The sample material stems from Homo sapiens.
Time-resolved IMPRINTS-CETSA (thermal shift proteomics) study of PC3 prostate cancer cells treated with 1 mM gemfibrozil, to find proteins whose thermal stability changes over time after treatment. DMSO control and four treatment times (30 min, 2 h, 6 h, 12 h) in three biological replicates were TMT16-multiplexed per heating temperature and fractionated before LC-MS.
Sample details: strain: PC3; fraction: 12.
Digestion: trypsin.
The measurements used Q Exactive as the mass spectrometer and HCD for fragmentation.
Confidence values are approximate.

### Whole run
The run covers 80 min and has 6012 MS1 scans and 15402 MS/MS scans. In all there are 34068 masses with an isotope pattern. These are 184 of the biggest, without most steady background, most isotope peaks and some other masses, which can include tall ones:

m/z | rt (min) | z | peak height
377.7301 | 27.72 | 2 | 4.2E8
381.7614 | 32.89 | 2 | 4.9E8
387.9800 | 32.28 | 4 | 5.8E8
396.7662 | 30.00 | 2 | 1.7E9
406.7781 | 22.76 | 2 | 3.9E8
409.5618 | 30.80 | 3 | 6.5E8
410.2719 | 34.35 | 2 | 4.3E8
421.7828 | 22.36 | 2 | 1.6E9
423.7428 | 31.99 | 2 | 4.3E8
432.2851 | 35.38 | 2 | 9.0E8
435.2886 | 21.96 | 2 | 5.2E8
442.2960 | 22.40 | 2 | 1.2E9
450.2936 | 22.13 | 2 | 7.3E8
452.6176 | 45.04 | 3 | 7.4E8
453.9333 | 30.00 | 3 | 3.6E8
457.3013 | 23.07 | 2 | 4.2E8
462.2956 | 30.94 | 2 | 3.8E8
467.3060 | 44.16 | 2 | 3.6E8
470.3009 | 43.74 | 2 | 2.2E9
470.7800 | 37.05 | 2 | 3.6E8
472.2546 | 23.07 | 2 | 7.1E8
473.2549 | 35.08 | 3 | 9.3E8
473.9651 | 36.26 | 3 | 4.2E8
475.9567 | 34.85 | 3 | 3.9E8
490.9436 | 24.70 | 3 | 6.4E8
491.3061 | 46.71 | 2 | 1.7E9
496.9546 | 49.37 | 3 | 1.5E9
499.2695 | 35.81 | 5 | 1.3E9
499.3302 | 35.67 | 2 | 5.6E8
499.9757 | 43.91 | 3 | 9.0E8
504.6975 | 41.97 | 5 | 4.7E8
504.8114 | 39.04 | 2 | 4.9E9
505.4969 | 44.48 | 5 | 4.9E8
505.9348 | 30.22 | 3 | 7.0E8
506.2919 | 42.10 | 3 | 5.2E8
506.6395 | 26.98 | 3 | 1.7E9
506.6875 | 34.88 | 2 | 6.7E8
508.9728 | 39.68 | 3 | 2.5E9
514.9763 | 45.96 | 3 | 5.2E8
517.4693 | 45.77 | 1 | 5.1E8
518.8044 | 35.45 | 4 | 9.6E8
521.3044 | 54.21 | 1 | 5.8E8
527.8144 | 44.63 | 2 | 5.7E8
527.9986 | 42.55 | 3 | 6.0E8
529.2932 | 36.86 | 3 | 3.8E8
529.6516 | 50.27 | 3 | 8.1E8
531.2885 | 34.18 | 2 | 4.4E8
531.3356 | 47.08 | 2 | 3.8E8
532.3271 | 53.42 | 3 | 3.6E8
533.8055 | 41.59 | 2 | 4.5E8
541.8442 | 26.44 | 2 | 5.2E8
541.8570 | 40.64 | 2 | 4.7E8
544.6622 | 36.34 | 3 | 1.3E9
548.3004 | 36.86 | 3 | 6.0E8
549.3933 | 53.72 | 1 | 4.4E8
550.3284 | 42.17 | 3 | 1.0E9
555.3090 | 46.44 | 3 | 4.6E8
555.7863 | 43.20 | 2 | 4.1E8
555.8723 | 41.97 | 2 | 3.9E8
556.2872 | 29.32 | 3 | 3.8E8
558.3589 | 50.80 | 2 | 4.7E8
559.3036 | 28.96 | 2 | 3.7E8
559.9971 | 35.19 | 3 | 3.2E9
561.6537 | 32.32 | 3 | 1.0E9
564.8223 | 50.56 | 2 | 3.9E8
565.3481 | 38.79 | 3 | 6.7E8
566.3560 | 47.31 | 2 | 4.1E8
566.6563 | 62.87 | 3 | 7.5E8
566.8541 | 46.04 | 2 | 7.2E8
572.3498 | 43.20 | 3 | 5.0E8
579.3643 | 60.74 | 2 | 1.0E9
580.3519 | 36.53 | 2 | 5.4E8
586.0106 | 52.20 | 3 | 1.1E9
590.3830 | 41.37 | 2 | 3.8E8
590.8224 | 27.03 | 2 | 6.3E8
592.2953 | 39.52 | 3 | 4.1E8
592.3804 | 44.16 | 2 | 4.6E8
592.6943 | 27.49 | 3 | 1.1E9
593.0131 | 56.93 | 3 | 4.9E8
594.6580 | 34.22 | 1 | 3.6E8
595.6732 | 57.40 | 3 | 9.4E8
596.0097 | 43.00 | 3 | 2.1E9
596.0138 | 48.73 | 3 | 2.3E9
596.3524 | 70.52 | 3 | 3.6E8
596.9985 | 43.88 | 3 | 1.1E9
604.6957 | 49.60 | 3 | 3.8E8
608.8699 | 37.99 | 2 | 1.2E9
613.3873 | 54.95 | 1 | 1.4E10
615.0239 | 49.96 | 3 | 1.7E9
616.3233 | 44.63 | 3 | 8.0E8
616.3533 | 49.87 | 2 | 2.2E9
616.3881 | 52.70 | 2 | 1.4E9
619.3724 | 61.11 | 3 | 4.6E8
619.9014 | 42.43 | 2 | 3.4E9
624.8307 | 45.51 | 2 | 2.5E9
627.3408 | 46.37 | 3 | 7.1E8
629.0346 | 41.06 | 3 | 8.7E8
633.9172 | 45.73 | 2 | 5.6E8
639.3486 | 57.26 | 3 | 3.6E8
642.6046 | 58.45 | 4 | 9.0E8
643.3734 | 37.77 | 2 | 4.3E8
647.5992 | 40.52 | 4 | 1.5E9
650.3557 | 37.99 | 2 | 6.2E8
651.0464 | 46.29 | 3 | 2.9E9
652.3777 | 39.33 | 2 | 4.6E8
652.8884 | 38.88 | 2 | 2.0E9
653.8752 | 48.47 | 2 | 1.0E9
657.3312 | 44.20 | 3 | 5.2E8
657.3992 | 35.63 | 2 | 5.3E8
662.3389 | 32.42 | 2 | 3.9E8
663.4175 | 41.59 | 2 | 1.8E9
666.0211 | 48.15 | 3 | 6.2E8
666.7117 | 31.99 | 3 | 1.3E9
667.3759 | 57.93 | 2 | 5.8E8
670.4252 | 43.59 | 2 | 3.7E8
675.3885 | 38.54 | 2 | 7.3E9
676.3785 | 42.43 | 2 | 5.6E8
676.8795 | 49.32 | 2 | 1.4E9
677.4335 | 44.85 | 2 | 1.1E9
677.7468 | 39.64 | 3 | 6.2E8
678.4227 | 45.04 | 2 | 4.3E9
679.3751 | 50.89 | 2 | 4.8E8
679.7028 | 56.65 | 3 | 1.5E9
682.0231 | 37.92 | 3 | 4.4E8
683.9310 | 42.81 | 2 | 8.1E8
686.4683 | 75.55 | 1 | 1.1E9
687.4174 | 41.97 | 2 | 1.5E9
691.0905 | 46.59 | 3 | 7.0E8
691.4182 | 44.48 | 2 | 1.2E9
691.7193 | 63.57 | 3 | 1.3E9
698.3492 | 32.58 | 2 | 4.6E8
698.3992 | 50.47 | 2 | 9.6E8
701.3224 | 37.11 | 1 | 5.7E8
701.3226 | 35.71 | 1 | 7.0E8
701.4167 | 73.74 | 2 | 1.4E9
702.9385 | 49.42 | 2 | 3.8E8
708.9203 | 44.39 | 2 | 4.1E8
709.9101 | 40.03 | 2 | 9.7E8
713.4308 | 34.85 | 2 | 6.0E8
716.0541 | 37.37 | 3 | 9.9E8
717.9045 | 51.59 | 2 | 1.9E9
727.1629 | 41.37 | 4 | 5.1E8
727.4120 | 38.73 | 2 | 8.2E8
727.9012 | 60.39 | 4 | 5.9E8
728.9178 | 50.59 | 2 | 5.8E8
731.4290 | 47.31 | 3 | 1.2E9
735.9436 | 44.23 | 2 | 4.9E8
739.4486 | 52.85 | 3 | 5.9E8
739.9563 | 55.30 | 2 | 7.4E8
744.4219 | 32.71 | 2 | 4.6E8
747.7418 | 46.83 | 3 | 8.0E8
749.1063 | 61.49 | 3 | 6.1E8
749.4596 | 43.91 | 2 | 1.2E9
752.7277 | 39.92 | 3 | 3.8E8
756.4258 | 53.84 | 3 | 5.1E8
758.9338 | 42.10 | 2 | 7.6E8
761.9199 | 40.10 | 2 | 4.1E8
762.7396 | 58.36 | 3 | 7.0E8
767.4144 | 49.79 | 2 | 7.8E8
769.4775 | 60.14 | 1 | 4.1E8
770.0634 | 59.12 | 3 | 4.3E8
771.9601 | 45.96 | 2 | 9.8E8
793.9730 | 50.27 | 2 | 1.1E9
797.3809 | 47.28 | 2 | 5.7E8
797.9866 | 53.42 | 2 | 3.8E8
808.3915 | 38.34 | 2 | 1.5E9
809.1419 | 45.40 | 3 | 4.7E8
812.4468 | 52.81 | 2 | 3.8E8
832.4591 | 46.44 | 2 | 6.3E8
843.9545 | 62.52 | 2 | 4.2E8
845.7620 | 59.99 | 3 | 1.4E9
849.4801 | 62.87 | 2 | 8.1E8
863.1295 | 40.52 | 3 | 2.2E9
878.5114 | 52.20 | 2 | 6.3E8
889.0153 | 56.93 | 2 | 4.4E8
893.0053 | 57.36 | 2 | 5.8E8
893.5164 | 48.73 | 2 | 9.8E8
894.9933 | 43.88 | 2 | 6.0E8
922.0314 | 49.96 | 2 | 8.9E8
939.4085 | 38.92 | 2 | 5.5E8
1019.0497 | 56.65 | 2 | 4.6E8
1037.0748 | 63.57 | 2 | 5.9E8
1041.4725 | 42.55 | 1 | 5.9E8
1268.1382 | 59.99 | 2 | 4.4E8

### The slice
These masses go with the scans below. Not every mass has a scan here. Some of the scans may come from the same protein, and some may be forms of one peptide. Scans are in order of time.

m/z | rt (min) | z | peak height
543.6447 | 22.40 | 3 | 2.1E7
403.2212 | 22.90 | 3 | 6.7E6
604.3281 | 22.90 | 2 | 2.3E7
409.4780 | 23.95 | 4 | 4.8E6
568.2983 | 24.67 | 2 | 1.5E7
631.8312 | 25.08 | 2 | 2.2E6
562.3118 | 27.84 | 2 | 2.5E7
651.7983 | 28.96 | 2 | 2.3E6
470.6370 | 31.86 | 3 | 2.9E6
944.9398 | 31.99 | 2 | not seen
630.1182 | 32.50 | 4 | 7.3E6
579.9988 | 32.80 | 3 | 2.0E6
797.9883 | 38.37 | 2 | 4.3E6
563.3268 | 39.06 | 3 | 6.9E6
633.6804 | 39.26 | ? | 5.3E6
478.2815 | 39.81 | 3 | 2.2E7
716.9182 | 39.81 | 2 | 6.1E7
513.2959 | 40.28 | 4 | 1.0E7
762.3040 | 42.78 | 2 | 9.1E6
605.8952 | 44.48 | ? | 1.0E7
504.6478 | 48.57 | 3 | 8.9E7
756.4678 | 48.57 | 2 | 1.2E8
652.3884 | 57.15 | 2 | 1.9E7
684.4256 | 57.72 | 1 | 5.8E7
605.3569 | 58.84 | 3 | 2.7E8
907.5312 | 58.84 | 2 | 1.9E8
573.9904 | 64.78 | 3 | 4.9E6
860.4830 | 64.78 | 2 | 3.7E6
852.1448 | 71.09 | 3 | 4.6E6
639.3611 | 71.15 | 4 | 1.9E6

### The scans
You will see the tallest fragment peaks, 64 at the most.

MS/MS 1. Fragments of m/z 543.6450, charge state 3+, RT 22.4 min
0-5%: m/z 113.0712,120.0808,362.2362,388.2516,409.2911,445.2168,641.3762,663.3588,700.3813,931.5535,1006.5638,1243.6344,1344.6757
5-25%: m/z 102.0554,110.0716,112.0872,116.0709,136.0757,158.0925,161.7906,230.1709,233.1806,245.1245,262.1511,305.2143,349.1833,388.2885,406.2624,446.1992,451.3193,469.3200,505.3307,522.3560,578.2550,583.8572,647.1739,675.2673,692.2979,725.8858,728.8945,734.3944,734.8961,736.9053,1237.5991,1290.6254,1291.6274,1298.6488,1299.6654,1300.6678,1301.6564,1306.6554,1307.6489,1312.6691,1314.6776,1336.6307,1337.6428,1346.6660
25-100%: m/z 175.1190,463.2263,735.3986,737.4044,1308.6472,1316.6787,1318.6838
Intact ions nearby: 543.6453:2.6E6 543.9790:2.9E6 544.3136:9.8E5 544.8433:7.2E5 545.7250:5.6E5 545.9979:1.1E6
Explained peaks:
y1 175.1190
y2 262.1511
y3 349.1833
y4 463.2263
y5 578.2550
y6 692.2979
b1 406.2624
b2 505.3307
b3^2 469.3200
b5^2 583.8572
y1-17 158.0925
y2-17 245.1245
y4-18 445.2168
y4-17 446.1992
y6-17 675.2673
imm. R-17 112.0872
cleaved tag 305.2143
Call: (tmtpro)-TVK(tmtpro)NDNSSR
How sure: 0.99
From: Myosin-9 (MYH9, P35579) (or a close relative)

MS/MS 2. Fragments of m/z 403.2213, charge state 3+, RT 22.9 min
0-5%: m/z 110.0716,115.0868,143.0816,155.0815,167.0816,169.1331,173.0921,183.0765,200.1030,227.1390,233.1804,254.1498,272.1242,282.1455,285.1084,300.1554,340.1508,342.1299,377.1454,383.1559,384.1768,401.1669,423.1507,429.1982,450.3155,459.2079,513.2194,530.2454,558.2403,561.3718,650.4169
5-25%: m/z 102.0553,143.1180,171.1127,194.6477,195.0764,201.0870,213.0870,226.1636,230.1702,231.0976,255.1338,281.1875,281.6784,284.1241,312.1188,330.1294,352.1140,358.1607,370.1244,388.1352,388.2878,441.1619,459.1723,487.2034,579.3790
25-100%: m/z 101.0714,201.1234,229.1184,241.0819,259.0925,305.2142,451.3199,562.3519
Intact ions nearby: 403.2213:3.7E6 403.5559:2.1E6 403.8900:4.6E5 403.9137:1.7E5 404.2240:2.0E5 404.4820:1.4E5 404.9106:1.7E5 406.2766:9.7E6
Explained peaks:
y1 451.3199
y1^2 226.1636
y2 579.3790
y3 650.4169
b2 229.1184
b3 358.1607
b4 487.2034
b5 558.2403
y2-18 561.3718
y2-17 562.3519
y2-17^2 281.6784
b3-18 340.1508
a2 201.1234
a4 459.2079
a5 530.2454
int(EAA) 272.1242
int(EEA-18) 312.1188
int(EEA) 330.1294
int(EEE-18) 370.1244
int(EEE) 388.1352
int(EEAA) 401.1669
int(EEEA) 459.1723
imm. Q 101.0714
imm. E 102.0553
cleaved tag 305.2142
Call: VEEEAAQK(tmtpro)
How sure: 0.99
From: Myosin-9 (MYH9, P35579)

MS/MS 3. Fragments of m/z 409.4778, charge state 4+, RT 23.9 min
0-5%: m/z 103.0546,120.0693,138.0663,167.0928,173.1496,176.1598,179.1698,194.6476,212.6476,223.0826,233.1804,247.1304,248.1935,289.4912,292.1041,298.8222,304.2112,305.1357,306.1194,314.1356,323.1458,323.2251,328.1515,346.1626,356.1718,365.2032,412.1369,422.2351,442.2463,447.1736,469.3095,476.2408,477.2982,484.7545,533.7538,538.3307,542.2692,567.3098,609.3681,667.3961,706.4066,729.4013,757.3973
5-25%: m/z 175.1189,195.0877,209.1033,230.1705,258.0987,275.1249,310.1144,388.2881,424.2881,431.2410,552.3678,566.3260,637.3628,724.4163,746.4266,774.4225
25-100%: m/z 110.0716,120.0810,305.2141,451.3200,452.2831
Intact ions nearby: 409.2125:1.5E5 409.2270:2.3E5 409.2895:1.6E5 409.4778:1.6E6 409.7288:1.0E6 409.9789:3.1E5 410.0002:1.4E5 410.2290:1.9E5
Explained peaks:
y1 451.3200
y2 552.3678
y3 667.3961
y4 724.4163
y5^2 431.2410
b1 452.2831
b2 566.3260
b3 637.3628
b4 774.4225
b6^2 484.7545
b7^2 542.2692
y4-18 706.4066
y5-18^2 422.2351
b4-17 757.3973
b6-17^2 476.2408
b7-17^2 533.7538
a1 424.2881
a2 538.3307
a3 609.3681
a4 746.4266
int(HG-28) 167.0928
int(HG) 195.0877
int(AH) 209.1033
int(HH-28) 247.1304
int(HH) 275.1249
int(HGD) 310.1144
int(NAH) 323.1458
int(AHH) 346.1626
int(HHGD) 447.1736
imm. H 110.0716
imm. F 120.0810
cleaved tag 305.2141
Call: (tmtpro)-FNAHHGDTK(tmtpro)
How sure: 0.99
From: Diphosphomevalonate decarboxylase (MVD, P53602)

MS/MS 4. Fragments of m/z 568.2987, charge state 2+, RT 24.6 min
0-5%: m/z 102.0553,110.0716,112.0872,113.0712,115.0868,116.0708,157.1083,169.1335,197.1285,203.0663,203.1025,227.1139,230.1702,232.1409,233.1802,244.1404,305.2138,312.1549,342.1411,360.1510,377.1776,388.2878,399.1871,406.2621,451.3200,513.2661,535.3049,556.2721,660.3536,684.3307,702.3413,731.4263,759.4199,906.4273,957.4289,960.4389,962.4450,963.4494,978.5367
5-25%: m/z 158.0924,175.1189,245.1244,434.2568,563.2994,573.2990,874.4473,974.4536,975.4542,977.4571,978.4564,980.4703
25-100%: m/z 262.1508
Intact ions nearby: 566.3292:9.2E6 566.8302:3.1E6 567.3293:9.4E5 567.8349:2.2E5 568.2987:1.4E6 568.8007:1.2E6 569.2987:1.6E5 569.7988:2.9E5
Explained peaks:
y1 175.1189
y2 262.1508
y3 377.1776
y5 573.2990
y6 702.3413
b1 434.2568
b2 563.2994
b3 660.3536
b4 759.4199
b5 874.4473
y1-18 157.1083
y1-17 158.0924
y2-18 244.1404
y2-17 245.1244
y3-17 360.1510
y5-17 556.2721
y6-18 684.3307
a1 406.2621
a2 535.3049
a4 731.4263
int(PV-28) 169.1335
int(PV) 197.1285
int(DS) 203.0663
int(PVD) 312.1549
int(PVDS) 399.1871
imm. E 102.0553
imm. R-17 112.0872
cleaved tag 305.2138
Call: (tmtpro)-EEPVDSR
How sure: 0.99
From: Methyl-CpG-binding protein 2 (MECP2, P51608)

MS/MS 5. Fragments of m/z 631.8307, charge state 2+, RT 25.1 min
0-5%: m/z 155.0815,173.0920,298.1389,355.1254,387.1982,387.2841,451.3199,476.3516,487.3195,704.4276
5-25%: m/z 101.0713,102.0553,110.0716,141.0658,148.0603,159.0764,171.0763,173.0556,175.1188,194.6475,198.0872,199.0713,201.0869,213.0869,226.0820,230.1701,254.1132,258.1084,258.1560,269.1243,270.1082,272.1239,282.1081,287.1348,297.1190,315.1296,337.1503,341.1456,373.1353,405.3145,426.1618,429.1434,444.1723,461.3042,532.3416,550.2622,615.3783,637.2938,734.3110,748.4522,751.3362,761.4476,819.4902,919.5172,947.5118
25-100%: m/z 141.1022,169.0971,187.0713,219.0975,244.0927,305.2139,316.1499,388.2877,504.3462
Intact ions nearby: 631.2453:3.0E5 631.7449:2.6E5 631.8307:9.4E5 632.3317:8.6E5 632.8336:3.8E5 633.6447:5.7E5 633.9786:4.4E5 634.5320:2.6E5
Explained peaks:
y1 148.0603
y2 219.0975
y3 316.1499
y4 748.4522
y5 819.4902
b2 187.0713
b3 244.0927
b4 315.1296
b5 444.1723
b7 947.5118
y2-18 201.0869
y3-18 298.1389
b3-18 226.0820
b4-18 297.1190
b5-18 426.1618
a2 159.0764
a4 287.1348
a7 919.5172
int(AEA-18) 254.1132
int(GAE) 258.1084
int(AEA) 272.1239
int(DGAE) 373.1353
int(AEAK(tmtpro)) 704.4276
imm. E 102.0553
cleaved tag 305.2139
Call: ADGAEAK(tmtpro)PAE
How sure: 0.99
From: Myosin-9 (MYH9, P35579)

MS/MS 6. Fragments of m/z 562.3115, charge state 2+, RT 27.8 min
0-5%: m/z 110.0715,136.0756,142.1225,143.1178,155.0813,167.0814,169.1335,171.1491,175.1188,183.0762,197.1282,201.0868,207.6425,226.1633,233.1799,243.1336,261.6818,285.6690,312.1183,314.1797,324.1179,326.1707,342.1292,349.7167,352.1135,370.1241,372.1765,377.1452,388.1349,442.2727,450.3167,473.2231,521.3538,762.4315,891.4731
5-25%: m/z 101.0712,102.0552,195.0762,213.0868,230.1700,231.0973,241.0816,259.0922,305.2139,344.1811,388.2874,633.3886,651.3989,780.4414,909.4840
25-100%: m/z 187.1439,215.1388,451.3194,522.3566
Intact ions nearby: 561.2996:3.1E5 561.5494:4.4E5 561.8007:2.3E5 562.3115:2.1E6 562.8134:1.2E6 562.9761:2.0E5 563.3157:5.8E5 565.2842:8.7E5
Explained peaks:
y1 451.3194
y2 522.3566
y3 651.3989
y4 780.4414
y5 909.4840
b2 215.1388
b3 344.1811
b4 473.2231
y3-18 633.3886
y4-18 762.4315
y5-18 891.4731
b2-18 197.1282
b3-18 326.1707
a2 187.1439
int(EA-18) 183.0762
int(EA) 201.0868
int(EE-28) 231.0973
int(EE-18) 241.0816
int(LE) 243.1336
int(EE) 259.0922
int(EEE-18) 370.1241
int(LEE) 372.1765
int(EEE) 388.1349
imm. E 102.0552
cleaved tag 305.2139
Call: TLEEEAK(tmtpro)
How sure: 0.99
From: Myosin-9 (MYH9, P35579)

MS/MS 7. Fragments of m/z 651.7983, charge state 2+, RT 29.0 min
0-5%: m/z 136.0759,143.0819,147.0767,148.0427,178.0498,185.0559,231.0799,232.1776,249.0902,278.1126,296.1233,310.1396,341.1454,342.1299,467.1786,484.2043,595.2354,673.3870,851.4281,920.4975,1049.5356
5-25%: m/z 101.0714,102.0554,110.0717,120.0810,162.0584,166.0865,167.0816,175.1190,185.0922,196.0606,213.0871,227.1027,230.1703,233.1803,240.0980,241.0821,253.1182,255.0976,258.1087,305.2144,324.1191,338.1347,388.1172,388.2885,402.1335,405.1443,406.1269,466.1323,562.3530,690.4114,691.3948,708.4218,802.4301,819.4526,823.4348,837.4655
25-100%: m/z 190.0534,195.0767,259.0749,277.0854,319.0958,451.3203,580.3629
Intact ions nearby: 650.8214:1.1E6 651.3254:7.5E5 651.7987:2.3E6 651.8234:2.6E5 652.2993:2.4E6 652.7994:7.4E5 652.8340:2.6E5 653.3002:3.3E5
Explained peaks:
y1 451.3203
y2 580.3629
y3 708.4218
y4 837.4655
b1 190.0534
b2 319.0958
b3 466.1323
y2-18 562.3530
y3-18 690.4114
y3-17 691.3948
y4-18 819.4526
y5-64 920.4975
b2-64 255.0976
b3-64 402.1335
a1 162.0584
int(EQ-18) 240.0980
int(EM(ox)-28) 249.0902
int(EQ) 258.1087
int(EM(ox)-18) 259.0749
int(EM(ox)) 277.0854
int(EM(ox)E-18) 388.1172
int(M(ox)EQ) 405.1443
int(EM(ox)E) 406.1269
imm. Q 101.0714
imm. E 102.0554
cleaved tag 305.2144
Call: (ac)-M(ox)EM(ox)EQEK(tmtpro)
How sure: 0.99
From: NAD kinase (NADK, O95544)

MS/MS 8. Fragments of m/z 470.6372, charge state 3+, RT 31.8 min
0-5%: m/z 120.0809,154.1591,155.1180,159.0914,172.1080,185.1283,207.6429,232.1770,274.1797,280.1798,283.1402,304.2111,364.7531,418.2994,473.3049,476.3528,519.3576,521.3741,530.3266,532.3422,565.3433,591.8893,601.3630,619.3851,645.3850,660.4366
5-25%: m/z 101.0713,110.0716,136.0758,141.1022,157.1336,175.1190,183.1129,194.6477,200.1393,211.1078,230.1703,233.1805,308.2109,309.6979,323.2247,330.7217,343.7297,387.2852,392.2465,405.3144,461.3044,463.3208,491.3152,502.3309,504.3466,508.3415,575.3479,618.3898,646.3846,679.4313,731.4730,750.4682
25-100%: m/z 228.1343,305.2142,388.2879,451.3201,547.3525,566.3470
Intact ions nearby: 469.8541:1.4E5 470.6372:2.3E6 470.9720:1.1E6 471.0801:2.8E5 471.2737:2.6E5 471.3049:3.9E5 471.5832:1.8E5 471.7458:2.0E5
Explained peaks:
y1 451.3201
y2 566.3470
y3 679.4313
y4 750.4682
y5^2 591.8893
b2 228.1343
b3 660.4366
b3^2 330.7217
b4 731.4730
b2-17 211.1078
a2 200.1393
int(NK(tmtpro)A) 618.3898
cleaved tag 305.2142
Call: INK(tmtpro)ALDK(tmtpro)
How sure: 0.98
From: Myosin-9 (MYH9, P35579)

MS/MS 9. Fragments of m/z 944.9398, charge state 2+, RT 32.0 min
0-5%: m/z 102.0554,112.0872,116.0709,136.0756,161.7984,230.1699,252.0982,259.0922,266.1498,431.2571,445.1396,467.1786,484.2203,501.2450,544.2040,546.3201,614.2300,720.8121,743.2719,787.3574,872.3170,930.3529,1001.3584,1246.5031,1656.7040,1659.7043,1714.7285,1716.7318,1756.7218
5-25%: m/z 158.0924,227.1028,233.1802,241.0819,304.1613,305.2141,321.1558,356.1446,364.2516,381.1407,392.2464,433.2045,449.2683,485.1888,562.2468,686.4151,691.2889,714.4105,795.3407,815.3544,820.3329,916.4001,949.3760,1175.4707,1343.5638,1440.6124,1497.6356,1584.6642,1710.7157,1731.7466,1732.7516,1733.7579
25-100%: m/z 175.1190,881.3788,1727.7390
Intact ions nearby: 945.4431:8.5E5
Explained peaks:
y1 175.1190
y2 304.1613
y3 433.2045
y4 562.2468
y5 691.2889
y6 820.3329
y7 949.3760
y9 1175.4707
y10 1246.5031
y11 1343.5638
y12 1440.6124
y12^2 720.8121
y13 1497.6356
b1 392.2464
b2 449.2683
b3 546.3201
b5 714.4105
y1-17 158.0924
b2-18 431.2571
a1 364.2516
a5 686.4151
int(PPA) 266.1498
int(PEE) 356.1446
int(PEEE) 485.1888
int(PEEEE) 614.2300
int(PEEEEE) 743.2719
imm. E 102.0554
imm. R-17 112.0872
cleaved tag 305.2141
Call: (tmtpro)-SGPPAPEEEEEEER
How sure: 0.99
From: Sister chromatid cohesion protein PDS5 homolog B (PDS5B, Q9NTI5)

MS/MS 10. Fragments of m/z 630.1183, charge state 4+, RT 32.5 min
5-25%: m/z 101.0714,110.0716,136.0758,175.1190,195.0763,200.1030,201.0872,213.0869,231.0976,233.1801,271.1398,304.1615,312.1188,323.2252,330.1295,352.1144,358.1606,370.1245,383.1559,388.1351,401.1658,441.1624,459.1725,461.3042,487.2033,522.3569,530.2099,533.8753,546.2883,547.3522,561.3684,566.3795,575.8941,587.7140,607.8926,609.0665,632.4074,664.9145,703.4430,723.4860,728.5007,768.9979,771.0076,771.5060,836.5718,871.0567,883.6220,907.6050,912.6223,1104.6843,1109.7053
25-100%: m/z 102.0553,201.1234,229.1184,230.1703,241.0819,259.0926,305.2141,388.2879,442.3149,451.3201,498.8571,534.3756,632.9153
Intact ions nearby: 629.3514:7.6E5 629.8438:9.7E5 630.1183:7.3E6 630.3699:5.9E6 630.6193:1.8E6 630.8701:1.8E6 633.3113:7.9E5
Against scan 2, the neutral mass is about 1309.80 Da heavier. Shared peaks include that scan's b2, b3, b4 and y1.
Explained peaks:
y1 451.3201
y2 883.6220
y2^2 442.3149
y3^2 498.8571
y4^2 534.3756
y5^2 607.8926
y6^2 664.9145
y7^3 587.7140
b2 229.1184
b3 358.1606
b4 487.2033
y5-64^2 575.8941
y6-64^2 632.9153
a2 201.1234
int(AAQ) 271.1398
int(EEA-18) 312.1188
int(EEA) 330.1295
int(EEE-18) 370.1245
int(EEE) 388.1351
int(EEAA) 401.1658
int(EEEA) 459.1725
int(AQK(tmtpro)) 632.4074
int(AAQK(tmtpro)) 703.4430
imm. Q 101.0714
imm. E 102.0553
cleaved tag 305.2141
Call: VEEEAAQK(tmtpro)NM(ox)ALK(tmtpro)K(tmtpro)
How sure: 0.99
From: Myosin-9 (MYH9, P35579)

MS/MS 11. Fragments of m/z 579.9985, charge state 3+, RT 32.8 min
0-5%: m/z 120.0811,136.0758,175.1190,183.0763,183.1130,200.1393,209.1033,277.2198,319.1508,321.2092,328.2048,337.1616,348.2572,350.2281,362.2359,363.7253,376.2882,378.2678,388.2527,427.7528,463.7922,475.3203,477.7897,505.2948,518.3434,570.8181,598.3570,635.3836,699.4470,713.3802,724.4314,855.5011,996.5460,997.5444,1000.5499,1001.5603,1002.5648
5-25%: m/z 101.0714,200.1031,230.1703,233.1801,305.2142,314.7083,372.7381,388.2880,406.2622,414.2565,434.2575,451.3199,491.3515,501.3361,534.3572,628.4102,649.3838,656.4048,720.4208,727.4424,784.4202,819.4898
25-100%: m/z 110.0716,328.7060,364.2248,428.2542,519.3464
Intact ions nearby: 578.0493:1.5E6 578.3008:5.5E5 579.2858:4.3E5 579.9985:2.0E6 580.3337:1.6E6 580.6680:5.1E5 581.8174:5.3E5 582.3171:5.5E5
Explained peaks:
y1 451.3199
y2 598.3570
y3 713.3802
y4 784.4202
b1 406.2622
b2 519.3464
b3 656.4048
b3^2 328.7060
b4 727.4424
b4^2 364.2248
b5 855.5011
b5^2 428.2542
b6^2 477.7897
b8^2 570.8181
y2-64 534.3572
y3-64 649.3838
y4-64 720.4208
y5-64 819.4898
b2-18 501.3361
a1 378.2678
a2 491.3515
a3 628.4102
a4 699.4470
int(AQ) 200.1031
int(HA) 209.1033
int(HAQ) 337.1616
imm. Q 101.0714
imm. H 110.0716
cleaved tag 305.2142
Call: (tmtpro)-TLHAQVADM(ox)K(tmtpro)
How sure: 0.99
From: Myosin-9 (MYH9, P35579)

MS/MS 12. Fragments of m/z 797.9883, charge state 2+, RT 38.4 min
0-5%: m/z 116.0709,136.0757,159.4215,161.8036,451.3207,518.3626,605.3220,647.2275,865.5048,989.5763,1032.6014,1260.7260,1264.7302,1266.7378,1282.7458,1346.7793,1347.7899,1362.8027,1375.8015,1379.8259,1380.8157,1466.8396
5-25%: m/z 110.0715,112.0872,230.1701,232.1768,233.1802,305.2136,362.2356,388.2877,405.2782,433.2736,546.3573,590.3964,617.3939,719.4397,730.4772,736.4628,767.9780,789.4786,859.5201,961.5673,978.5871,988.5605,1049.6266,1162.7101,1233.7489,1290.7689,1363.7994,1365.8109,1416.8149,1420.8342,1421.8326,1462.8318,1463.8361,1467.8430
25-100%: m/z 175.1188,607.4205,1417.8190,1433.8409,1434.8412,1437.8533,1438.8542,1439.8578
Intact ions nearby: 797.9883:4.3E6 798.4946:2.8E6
Explained peaks:
y1 175.1188
y2 607.4205
y3 736.4628
y4 865.5048
y5 978.5871
y6 1049.6266
y7 1162.7101
y8 1233.7489
b1 362.2356
b2 433.2736
b3 546.3573
b4 617.3939
b5 730.4772
b6 859.5201
b7 988.5605
y2-17 590.3964
y3-17 719.4397
y5-17 961.5673
y6-17 1032.6014
a2 405.2782
a3 518.3626
parent-17^2 789.4786
imm. R-17 112.0872
cleaved tag 305.2136
Call: (tmtpro)-GALALEEK(tmtpro)R
How sure: 0.99
From: Myosin-9 (MYH9, P35579)

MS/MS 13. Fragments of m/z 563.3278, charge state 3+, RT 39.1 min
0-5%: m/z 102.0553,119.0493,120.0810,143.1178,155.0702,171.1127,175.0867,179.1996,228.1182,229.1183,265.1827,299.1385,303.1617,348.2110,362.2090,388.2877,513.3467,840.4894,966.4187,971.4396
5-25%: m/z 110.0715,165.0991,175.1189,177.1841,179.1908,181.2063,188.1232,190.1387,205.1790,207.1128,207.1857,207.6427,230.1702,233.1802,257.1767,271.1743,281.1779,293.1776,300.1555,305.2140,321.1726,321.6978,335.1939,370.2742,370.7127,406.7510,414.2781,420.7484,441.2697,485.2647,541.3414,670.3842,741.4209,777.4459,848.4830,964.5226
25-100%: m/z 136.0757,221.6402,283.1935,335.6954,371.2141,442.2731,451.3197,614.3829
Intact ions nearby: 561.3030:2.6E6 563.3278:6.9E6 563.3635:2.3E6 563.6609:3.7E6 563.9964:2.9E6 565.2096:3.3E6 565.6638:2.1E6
Explained peaks:
y1 451.3197
y2 614.3829
y3 777.4459
y4 848.4830
b1 442.2731
b1^2 221.6402
b2 541.3414
b2^2 271.1743
b3 670.3842
b3^2 335.6954
b4 741.4209
b4^2 371.2141
b5 840.4894
b5^2 420.7484
b4-18^2 362.2090
a1 414.2781
a2 513.3467
int(AV-28) 143.1178
int(AV) 171.1127
int(VE) 229.1183
int(VEA) 300.1555
imm. E 102.0553
imm. H 110.0715
imm. Y 136.0757
cleaved tag 305.2140
Call: (tmtpro)-HVEAVAYYK(tmtpro)
How sure: 0.99
From: Small glutamine-rich tetratricopeptide repeat-containing protein alpha (SGTA, O43765)

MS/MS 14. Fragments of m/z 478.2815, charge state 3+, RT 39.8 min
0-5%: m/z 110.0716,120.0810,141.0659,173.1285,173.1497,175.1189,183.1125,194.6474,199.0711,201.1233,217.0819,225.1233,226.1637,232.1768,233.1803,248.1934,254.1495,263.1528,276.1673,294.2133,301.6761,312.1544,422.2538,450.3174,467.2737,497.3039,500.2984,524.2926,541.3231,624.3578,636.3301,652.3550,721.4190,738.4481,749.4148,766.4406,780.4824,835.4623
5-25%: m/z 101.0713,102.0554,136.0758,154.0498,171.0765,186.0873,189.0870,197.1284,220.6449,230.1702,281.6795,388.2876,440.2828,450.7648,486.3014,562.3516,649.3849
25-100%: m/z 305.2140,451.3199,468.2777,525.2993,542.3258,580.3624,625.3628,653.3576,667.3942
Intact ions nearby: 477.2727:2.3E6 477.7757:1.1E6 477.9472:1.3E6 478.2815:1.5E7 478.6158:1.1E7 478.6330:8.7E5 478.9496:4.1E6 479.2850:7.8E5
Explained peaks:
y1 451.3199
y1^2 226.1637
y2 580.3624
y3 667.3942
y4 780.4824
b1 468.2777
b2 525.2993
b3 653.3576
b4 766.4406
y2-18 562.3516
y2-18^2 281.6795
y3-18 649.3849
b3-17 636.3301
b4-17 749.4148
b5-18 835.4623
a1 440.2828
a2 497.3039
a3 625.3628
a4 738.4481
int(LS-28) 173.1285
int(LS-18) 183.1125
int(GQ) 186.0873
int(SE-28) 189.0870
int(SE-18) 199.0711
int(LS) 201.1233
int(SE) 217.0819
imm. Q 101.0713
imm. E 102.0554
imm. Y 136.0758
cleaved tag 305.2140
Call: (tmtpro)-YGQLSEK(tmtpro)
How sure: 0.99
From: Programmed cell death protein 5 (PDCD5, O14737)

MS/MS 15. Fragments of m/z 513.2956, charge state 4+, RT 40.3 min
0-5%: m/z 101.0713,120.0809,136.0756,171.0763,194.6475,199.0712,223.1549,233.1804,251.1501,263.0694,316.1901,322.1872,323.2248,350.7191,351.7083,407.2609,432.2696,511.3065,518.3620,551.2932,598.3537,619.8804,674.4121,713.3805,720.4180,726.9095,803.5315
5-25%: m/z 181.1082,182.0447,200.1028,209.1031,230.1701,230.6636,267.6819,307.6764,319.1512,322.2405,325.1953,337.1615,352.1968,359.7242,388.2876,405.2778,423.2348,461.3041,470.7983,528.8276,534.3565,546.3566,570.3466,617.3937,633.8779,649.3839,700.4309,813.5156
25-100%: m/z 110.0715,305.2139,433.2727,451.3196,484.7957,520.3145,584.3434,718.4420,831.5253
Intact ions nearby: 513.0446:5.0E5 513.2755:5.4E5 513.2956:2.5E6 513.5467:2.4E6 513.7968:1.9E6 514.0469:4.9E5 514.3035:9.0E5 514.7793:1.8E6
Relative to scan 11, the neutral mass is about 312.18 Da heavier. The peaks in common include scan 11's y1, y2 and y3. Shifted by that mass, divided by the ion's charge: scan 11's b1 to 718.4420 (b4 here), b2 to 831.5253 (b5 here), b3^2 to 484.7957 (b6^2 here), b4^2 to 520.3145 (b7^2 here), b5^2 to 584.3434 (b8^2 here).
Explained peaks:
y1 451.3196
y2 598.3537
y3 713.3805
b1 433.2727
b2 546.3566
b3 617.3937
b4 718.4420
b5 831.5253
b6^2 484.7957
b7^2 520.3145
b8^2 584.3434
b9^2 633.8779
b11^2 726.9095
y2-64 534.3565
y3-64 649.3839
y4-64 720.4180
b4-18 700.4309
b5-18 813.5156
b7-18^2 511.3065
a1 405.2778
a2 518.3620
a5 803.5315
int(HA-28) 181.1082
int(AQ) 200.1028
int(HA) 209.1031
int(LH-28) 223.1549
int(LH) 251.1501
int(DM(ox)) 263.0694
int(LHA) 322.1872
int(HAQ) 337.1615
int(TLH) 352.1968
int(ATLH) 423.2348
imm. Q 101.0713
imm. H 110.0715
cleaved tag 305.2139
Call: (tmtpro)-QIATLHAQVADM(ox)K(tmtpro)
How sure: 0.99
From: Myosin-9 (MYH9, P35579)

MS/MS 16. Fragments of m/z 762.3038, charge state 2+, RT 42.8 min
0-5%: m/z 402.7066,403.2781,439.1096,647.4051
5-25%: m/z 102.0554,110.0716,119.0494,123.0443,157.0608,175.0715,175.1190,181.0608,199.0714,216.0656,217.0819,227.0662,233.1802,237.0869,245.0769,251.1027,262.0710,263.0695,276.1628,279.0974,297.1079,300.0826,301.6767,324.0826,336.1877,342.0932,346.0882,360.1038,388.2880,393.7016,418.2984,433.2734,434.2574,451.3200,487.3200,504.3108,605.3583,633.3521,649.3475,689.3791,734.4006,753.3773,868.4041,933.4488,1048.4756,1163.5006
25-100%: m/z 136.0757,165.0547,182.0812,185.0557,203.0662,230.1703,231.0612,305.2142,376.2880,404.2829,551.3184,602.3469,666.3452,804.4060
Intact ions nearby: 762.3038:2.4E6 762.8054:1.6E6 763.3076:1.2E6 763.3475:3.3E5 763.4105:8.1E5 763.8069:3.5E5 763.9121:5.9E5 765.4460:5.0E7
Explained peaks:
y1 182.0812
y2 297.1079
b1 404.2829
b2 551.3184
b3 666.3452
b4 753.3773
b5 868.4041
y2-18 279.0974
b2-64 487.3200
b3-64 602.3469
b4-64 689.3791
b5-64 804.4060
b6-64 933.4488
b7-64 1048.4756
b8-64 1163.5006
a1 376.2880
int(DED-18) 342.0932
int(DDD) 346.0882
int(DED) 360.1038
imm. E 102.0554
imm. Y 136.0757
cleaved tag 305.2142
Call: (tmtpro)-VM(ox)DSDEDDDY
How sure: 0.99
From: Programmed cell death protein 5 (PDCD5, O14737)

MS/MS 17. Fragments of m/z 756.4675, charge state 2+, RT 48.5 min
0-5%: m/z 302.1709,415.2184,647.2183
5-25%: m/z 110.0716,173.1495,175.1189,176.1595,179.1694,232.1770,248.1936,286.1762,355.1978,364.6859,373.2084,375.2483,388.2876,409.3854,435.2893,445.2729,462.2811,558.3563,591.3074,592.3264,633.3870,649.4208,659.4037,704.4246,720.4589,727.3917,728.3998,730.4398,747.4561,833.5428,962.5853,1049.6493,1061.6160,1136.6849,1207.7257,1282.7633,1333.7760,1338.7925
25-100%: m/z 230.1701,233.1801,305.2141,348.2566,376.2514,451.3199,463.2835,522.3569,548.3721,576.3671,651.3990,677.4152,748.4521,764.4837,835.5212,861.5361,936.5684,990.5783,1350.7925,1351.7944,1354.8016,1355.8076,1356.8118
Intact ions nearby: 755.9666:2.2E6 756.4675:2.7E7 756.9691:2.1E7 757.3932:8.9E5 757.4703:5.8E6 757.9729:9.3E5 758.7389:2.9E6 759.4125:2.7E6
Explained peaks:
y1 451.3199
y2 522.3569
y3 651.3990
y4 764.4837
y5 835.5212
y6 936.5684
y7 1049.6493
y8 1136.6849
b1 376.2514
b2 463.2835
b3 576.3671
b4 677.4152
b5 748.4521
b6 861.5361
b7 990.5783
b8 1061.6160
y3-18 633.3870
b2-18 445.2729
b3-18 558.3563
b4-18 659.4037
b5-18 730.4398
a1 348.2566
a2 435.2893
a3 548.3721
a4 649.4208
a5 720.4589
a6 833.5428
a7 962.5853
parent-18^2 747.4561
int(ITA) 286.1762
int(SIT) 302.1709
int(SITA) 373.2084
int(TALE) 415.2184
cleaved tag 305.2141
Call: (tmtpro)-ASITALEAK(tmtpro)
How sure: 0.99
From: Myosin-9 (MYH9, P35579)

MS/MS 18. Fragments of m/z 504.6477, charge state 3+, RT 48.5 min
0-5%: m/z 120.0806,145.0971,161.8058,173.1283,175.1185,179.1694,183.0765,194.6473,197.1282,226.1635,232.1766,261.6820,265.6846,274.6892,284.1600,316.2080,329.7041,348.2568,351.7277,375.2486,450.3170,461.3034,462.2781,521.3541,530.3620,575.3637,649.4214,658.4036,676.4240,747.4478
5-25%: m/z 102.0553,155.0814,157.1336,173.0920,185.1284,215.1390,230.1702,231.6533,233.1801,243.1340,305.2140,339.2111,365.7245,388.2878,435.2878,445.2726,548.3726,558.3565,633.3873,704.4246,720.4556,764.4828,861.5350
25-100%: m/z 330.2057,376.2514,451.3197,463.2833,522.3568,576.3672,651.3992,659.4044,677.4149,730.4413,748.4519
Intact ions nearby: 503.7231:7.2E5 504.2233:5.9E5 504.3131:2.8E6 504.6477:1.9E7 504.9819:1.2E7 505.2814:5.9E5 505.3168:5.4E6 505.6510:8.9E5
The same neutral mass as scan 17, at another charge and at about the same time. Shared peaks include scan 17's b3, b4, b5, b6, y1, y2, y3 and y4.
Explained peaks:
y1 451.3197
y1^2 226.1635
y2 522.3568
y2^2 261.6820
y3 651.3992
y4 764.4828
b1 376.2514
b2 463.2833
b3 576.3672
b4 677.4149
b5 748.4519
b6 861.5350
y3-18 633.3873
b2-18 445.2726
b3-18 558.3565
b4-18 659.4044
b5-18 730.4413
a1 348.2568
a2 435.2878
a3 548.3726
a4 649.4214
a5 720.4556
int(TA-28) 145.0971
int(TA-18) 155.0814
int(AL-28) 157.1336
int(TA) 173.0920
int(AL) 185.1284
int(IT-18) 197.1282
int(IT) 215.1390
int(LE) 243.1340
imm. E 102.0553
cleaved tag 305.2140
Call: (tmtpro)-ASITALEAK(tmtpro)
How sure: 0.99
From: Myosin-9 (MYH9, P35579)

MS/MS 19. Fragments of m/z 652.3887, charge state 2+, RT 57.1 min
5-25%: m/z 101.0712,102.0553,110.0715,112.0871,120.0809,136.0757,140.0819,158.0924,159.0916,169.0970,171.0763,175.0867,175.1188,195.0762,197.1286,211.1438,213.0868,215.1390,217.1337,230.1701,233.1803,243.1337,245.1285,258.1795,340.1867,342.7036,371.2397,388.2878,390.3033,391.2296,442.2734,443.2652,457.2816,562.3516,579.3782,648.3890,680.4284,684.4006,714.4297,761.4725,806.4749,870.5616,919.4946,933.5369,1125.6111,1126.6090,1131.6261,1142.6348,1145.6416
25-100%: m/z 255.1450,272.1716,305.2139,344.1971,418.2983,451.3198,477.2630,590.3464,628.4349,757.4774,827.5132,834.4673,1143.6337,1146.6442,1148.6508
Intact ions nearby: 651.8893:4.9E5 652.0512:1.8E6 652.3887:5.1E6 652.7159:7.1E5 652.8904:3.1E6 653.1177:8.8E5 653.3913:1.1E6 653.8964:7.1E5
Explained peaks:
y1 175.1188
y2 272.1716
y3 371.2397
y6 714.4297
y7 827.5132
b2 477.2630
b3 590.3464
b5 834.4673
b6 933.5369
y1-17 158.0924
y2-17 255.1450
a3 562.3516
a5 806.4749
int(PFV) 344.1971
int(PFVV) 443.2652
int(LPFV) 457.2816
imm. R-17 112.0871
imm. F 120.0809
cleaved tag 305.2139
Call: (tmtpro)-GDLPFVVPR
How sure: 0.99
From: Myosin-9 (MYH9, P35579)

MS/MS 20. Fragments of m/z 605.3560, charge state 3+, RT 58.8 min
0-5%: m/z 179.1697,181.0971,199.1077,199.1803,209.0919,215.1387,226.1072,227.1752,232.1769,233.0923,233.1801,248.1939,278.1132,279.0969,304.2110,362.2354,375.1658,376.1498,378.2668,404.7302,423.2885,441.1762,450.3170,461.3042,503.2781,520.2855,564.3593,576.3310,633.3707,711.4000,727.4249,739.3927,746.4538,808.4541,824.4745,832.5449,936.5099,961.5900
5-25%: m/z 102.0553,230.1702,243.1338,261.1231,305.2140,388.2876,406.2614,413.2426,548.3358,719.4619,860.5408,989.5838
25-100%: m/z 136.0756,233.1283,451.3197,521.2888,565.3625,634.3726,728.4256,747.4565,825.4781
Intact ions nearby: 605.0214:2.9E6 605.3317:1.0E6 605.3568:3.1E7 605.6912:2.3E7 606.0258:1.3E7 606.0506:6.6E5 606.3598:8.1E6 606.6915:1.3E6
Explained peaks:
y1 451.3197
y2 565.3625
y3 728.4256
y4 825.4781
y4^2 413.2426
b1 406.2614
b2 521.2888
b3 634.3726
b4 747.4565
b5 860.5408
b6 989.5838
y2-17 548.3358
y3-17 711.4000
y4-17 808.4541
y4-17^2 404.7302
y5-18 936.5099
b2-18 503.2781
a1 378.2668
a4 719.4619
a5 832.5449
a6 961.5900
int(LL-28) 199.1803
int(LE-28) 215.1387
int(LL) 227.1752
int(PY-28) 233.1283
int(LE) 243.1338
int(PY) 261.1231
int(YN) 278.1132
int(PYN) 375.1658
imm. E 102.0553
imm. Y 136.0756
cleaved tag 305.2140
Call: (tmtpro)-TDLLLEPYNK(tmtpro)
How sure: 0.99
From: Myosin-9 (MYH9, P35579)

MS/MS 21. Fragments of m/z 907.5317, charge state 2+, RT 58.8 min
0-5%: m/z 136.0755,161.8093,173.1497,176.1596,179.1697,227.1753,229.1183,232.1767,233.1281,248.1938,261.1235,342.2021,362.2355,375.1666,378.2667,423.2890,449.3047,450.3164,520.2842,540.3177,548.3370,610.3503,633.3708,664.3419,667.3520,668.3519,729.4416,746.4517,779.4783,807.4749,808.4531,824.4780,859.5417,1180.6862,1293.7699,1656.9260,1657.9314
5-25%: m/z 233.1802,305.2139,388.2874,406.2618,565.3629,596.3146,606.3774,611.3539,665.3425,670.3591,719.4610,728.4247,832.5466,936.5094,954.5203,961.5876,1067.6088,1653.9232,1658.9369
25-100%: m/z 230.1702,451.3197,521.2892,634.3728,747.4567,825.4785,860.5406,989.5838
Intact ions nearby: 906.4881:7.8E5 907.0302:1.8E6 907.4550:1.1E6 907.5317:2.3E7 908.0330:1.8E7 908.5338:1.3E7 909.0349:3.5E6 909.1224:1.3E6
The same neutral mass as scan 20, at another charge and at about the same time. The peaks in common include that scan's b3, b4, b5, b6, y1, y2, y3 and y4.
Explained peaks:
y1 451.3197
y2 565.3629
y3 728.4247
y4 825.4785
y5 954.5203
y6 1067.6088
y7 1180.6862
y8 1293.7699
b1 406.2618
b2 521.2892
b3 634.3728
b4 747.4567
b5 860.5406
b6 989.5838
y2-17 548.3370
y4-17 808.4531
y5-18 936.5094
b4-18 729.4416
a1 378.2667
a3 606.3774
a4 719.4610
a5 832.5466
a6 961.5876
int(LL) 227.1753
int(DL) 229.1183
int(PY-28) 233.1281
int(PY) 261.1235
int(DLL) 342.2021
int(PYN) 375.1666
imm. Y 136.0755
cleaved tag 305.2139
Call: (tmtpro)-TDLLLEPYNK(tmtpro)
How sure: 0.99
From: Myosin-9 (MYH9, P35579)

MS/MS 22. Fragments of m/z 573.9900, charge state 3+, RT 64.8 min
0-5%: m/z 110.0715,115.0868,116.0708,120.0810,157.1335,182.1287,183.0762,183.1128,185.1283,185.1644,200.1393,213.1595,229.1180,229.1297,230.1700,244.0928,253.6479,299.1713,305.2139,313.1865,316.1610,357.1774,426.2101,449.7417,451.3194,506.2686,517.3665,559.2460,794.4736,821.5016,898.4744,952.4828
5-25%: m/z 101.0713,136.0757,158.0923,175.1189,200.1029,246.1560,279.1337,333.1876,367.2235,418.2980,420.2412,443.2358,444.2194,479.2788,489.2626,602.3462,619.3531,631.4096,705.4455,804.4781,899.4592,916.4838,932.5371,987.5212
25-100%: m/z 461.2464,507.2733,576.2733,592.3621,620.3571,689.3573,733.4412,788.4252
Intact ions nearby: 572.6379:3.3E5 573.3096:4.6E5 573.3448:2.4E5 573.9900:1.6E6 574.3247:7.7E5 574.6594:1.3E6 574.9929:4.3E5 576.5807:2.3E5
Explained peaks:
y1 175.1189
y2 246.1560
y3 333.1876
y4 461.2464
y5 576.2733
y6 689.3573
y7 788.4252
y8 916.4838
y9 987.5212
b1 420.2412
b2 507.2733
b3 620.3571
b4 733.4412
b5 804.4781
b6 932.5371
y1-17 158.0923
y2-17 229.1297
y3-17 316.1610
y4-18 443.2358
y4-17 444.2194
y5-17 559.2460
y8-18 898.4744
y8-17 899.4592
y8-18^2 449.7417
b2-18 489.2626
b3-18 602.3462
a2 479.2788
a3 592.3621
a4 705.4455
int(LA-28) 157.1335
int(LA) 185.1283
int(VL-28) 185.1644
int(AQ) 200.1029
int(VL) 213.1595
int(LD) 229.1180
int(DQ) 244.0928
int(AQV) 299.1713
int(LAQ) 313.1865
int(LDQ) 357.1774
imm. Q 101.0713
cleaved tag 305.2139
Call: (tmtpro)-N(deam)SILAQVLDQSAR
How sure: 0.99
From: Programmed cell death protein 5 (PDCD5, O14737)

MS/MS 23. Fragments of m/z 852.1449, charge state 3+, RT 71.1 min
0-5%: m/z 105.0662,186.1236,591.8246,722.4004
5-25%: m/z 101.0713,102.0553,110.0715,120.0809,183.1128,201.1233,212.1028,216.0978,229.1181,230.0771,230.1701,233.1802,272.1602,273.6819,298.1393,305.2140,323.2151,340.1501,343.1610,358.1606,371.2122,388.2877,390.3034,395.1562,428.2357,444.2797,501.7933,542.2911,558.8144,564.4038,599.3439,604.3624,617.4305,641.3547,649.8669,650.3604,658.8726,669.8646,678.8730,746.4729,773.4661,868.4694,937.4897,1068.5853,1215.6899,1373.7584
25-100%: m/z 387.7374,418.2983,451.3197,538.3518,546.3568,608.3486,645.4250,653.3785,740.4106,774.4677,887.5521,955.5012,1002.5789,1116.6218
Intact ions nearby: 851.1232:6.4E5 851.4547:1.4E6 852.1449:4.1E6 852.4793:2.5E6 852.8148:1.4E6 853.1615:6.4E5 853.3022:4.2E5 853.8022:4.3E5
Explained peaks:
y1 451.3197
y2 538.3518
y3 653.3785
y4 740.4106
y5 868.4694
y6 955.5012
y7 1068.5853
b1 418.2983
b2 546.3568
b3 645.4250
b4 774.4677
b5 887.5521
b6 1002.5789
b7 1116.6218
b8 1215.6899
b10 1373.7584
y4-18 722.4004
y6-18 937.4897
a1 390.3034
a3 617.4305
a4 746.4729
int(VT-18) 183.1128
int(VT) 201.1233
int(SQ) 216.0978
int(VE) 229.1181
int(DN) 230.0771
int(TGL) 272.1602
int(ELD-18) 340.1501
int(LDN) 343.1610
int(ELD) 358.1606
imm. Q 101.0713
imm. E 102.0553
cleaved tag 305.2140
Call: (tmtpro)-LQVELDNVTGLLSQSDSK(tmtpro)
How sure: 0.99
From: Myosin-9 (MYH9, P35579)

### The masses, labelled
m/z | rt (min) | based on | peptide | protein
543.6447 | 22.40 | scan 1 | (tmtpro)-TVK(tmtpro)NDNSSR | MYH9 (or a close relative)
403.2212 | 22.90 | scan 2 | VEEEAAQK(tmtpro) | MYH9
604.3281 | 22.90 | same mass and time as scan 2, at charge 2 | VEEEAAQK(tmtpro) | MYH9
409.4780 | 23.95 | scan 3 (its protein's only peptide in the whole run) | (tmtpro)-FNAHHGDTK(tmtpro) | MVD (rests on one peptide)
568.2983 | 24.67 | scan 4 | (tmtpro)-EEPVDSR | MECP2
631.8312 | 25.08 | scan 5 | ADGAEAK(tmtpro)PAE | MYH9
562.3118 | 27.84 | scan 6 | TLEEEAK(tmtpro) | MYH9
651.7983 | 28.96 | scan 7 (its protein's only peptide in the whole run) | (ac)-M(ox)EM(ox)EQEK(tmtpro) | NADK (rests on one peptide)
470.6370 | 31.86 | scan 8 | INK(tmtpro)ALDK(tmtpro) | MYH9
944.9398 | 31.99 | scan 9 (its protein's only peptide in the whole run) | (tmtpro)-SGPPAPEEEEEEER | PDS5B (rests on one peptide)
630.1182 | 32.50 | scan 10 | VEEEAAQK(tmtpro)NM(ox)ALK(tmtpro)K(tmtpro) | MYH9
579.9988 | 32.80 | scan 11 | (tmtpro)-TLHAQVADM(ox)K(tmtpro) | MYH9
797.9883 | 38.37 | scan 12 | (tmtpro)-GALALEEK(tmtpro)R | MYH9
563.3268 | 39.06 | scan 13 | (tmtpro)-HVEAVAYYK(tmtpro) | SGTA
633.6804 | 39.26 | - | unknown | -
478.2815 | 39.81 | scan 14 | (tmtpro)-YGQLSEK(tmtpro) | PDCD5
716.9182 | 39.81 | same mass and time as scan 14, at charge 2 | (tmtpro)-YGQLSEK(tmtpro) | PDCD5
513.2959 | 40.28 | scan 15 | (tmtpro)-QIATLHAQVADM(ox)K(tmtpro) | MYH9
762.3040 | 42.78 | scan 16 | (tmtpro)-VM(ox)DSDEDDDY | PDCD5
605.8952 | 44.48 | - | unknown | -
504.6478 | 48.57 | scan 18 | (tmtpro)-ASITALEAK(tmtpro) | MYH9
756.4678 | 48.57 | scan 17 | (tmtpro)-ASITALEAK(tmtpro) | MYH9
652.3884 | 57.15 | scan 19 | (tmtpro)-GDLPFVVPR | MYH9
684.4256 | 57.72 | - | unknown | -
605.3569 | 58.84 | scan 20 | (tmtpro)-TDLLLEPYNK(tmtpro) | MYH9
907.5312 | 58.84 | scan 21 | (tmtpro)-TDLLLEPYNK(tmtpro) | MYH9
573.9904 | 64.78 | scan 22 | (tmtpro)-N(deam)SILAQVLDQSAR | PDCD5
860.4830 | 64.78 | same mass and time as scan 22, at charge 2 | (tmtpro)-N(deam)SILAQVLDQSAR | PDCD5
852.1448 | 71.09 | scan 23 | (tmtpro)-LQVELDNVTGLLSQSDSK(tmtpro) | MYH9
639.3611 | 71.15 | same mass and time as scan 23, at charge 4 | (tmtpro)-LQVELDNVTGLLSQSDSK(tmtpro) | MYH9

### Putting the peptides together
- Scans 1, 2, 5, 6, 8, 10, 11, 12, 15, 17, 18, 19, 20, 21 and 23: 13 peptides of Myosin-9 (MYH9, P35579). These scans cover residues 226-234, 290-299, 433-439, 1092-1105, 1175-1181, 1278-1295, 1358-1370, 1717-1725, 1807-1815, 1924-1932 and 1951-1960 of its 1960 residues. 1 of the peptides could also come from a close relative.
- Scans 14, 16 and 22: 3 peptides of Programmed cell death protein 5 (PDCD5, O14737). These scans cover residues 41-53, 80-86 and 116-125 of its 125 residues.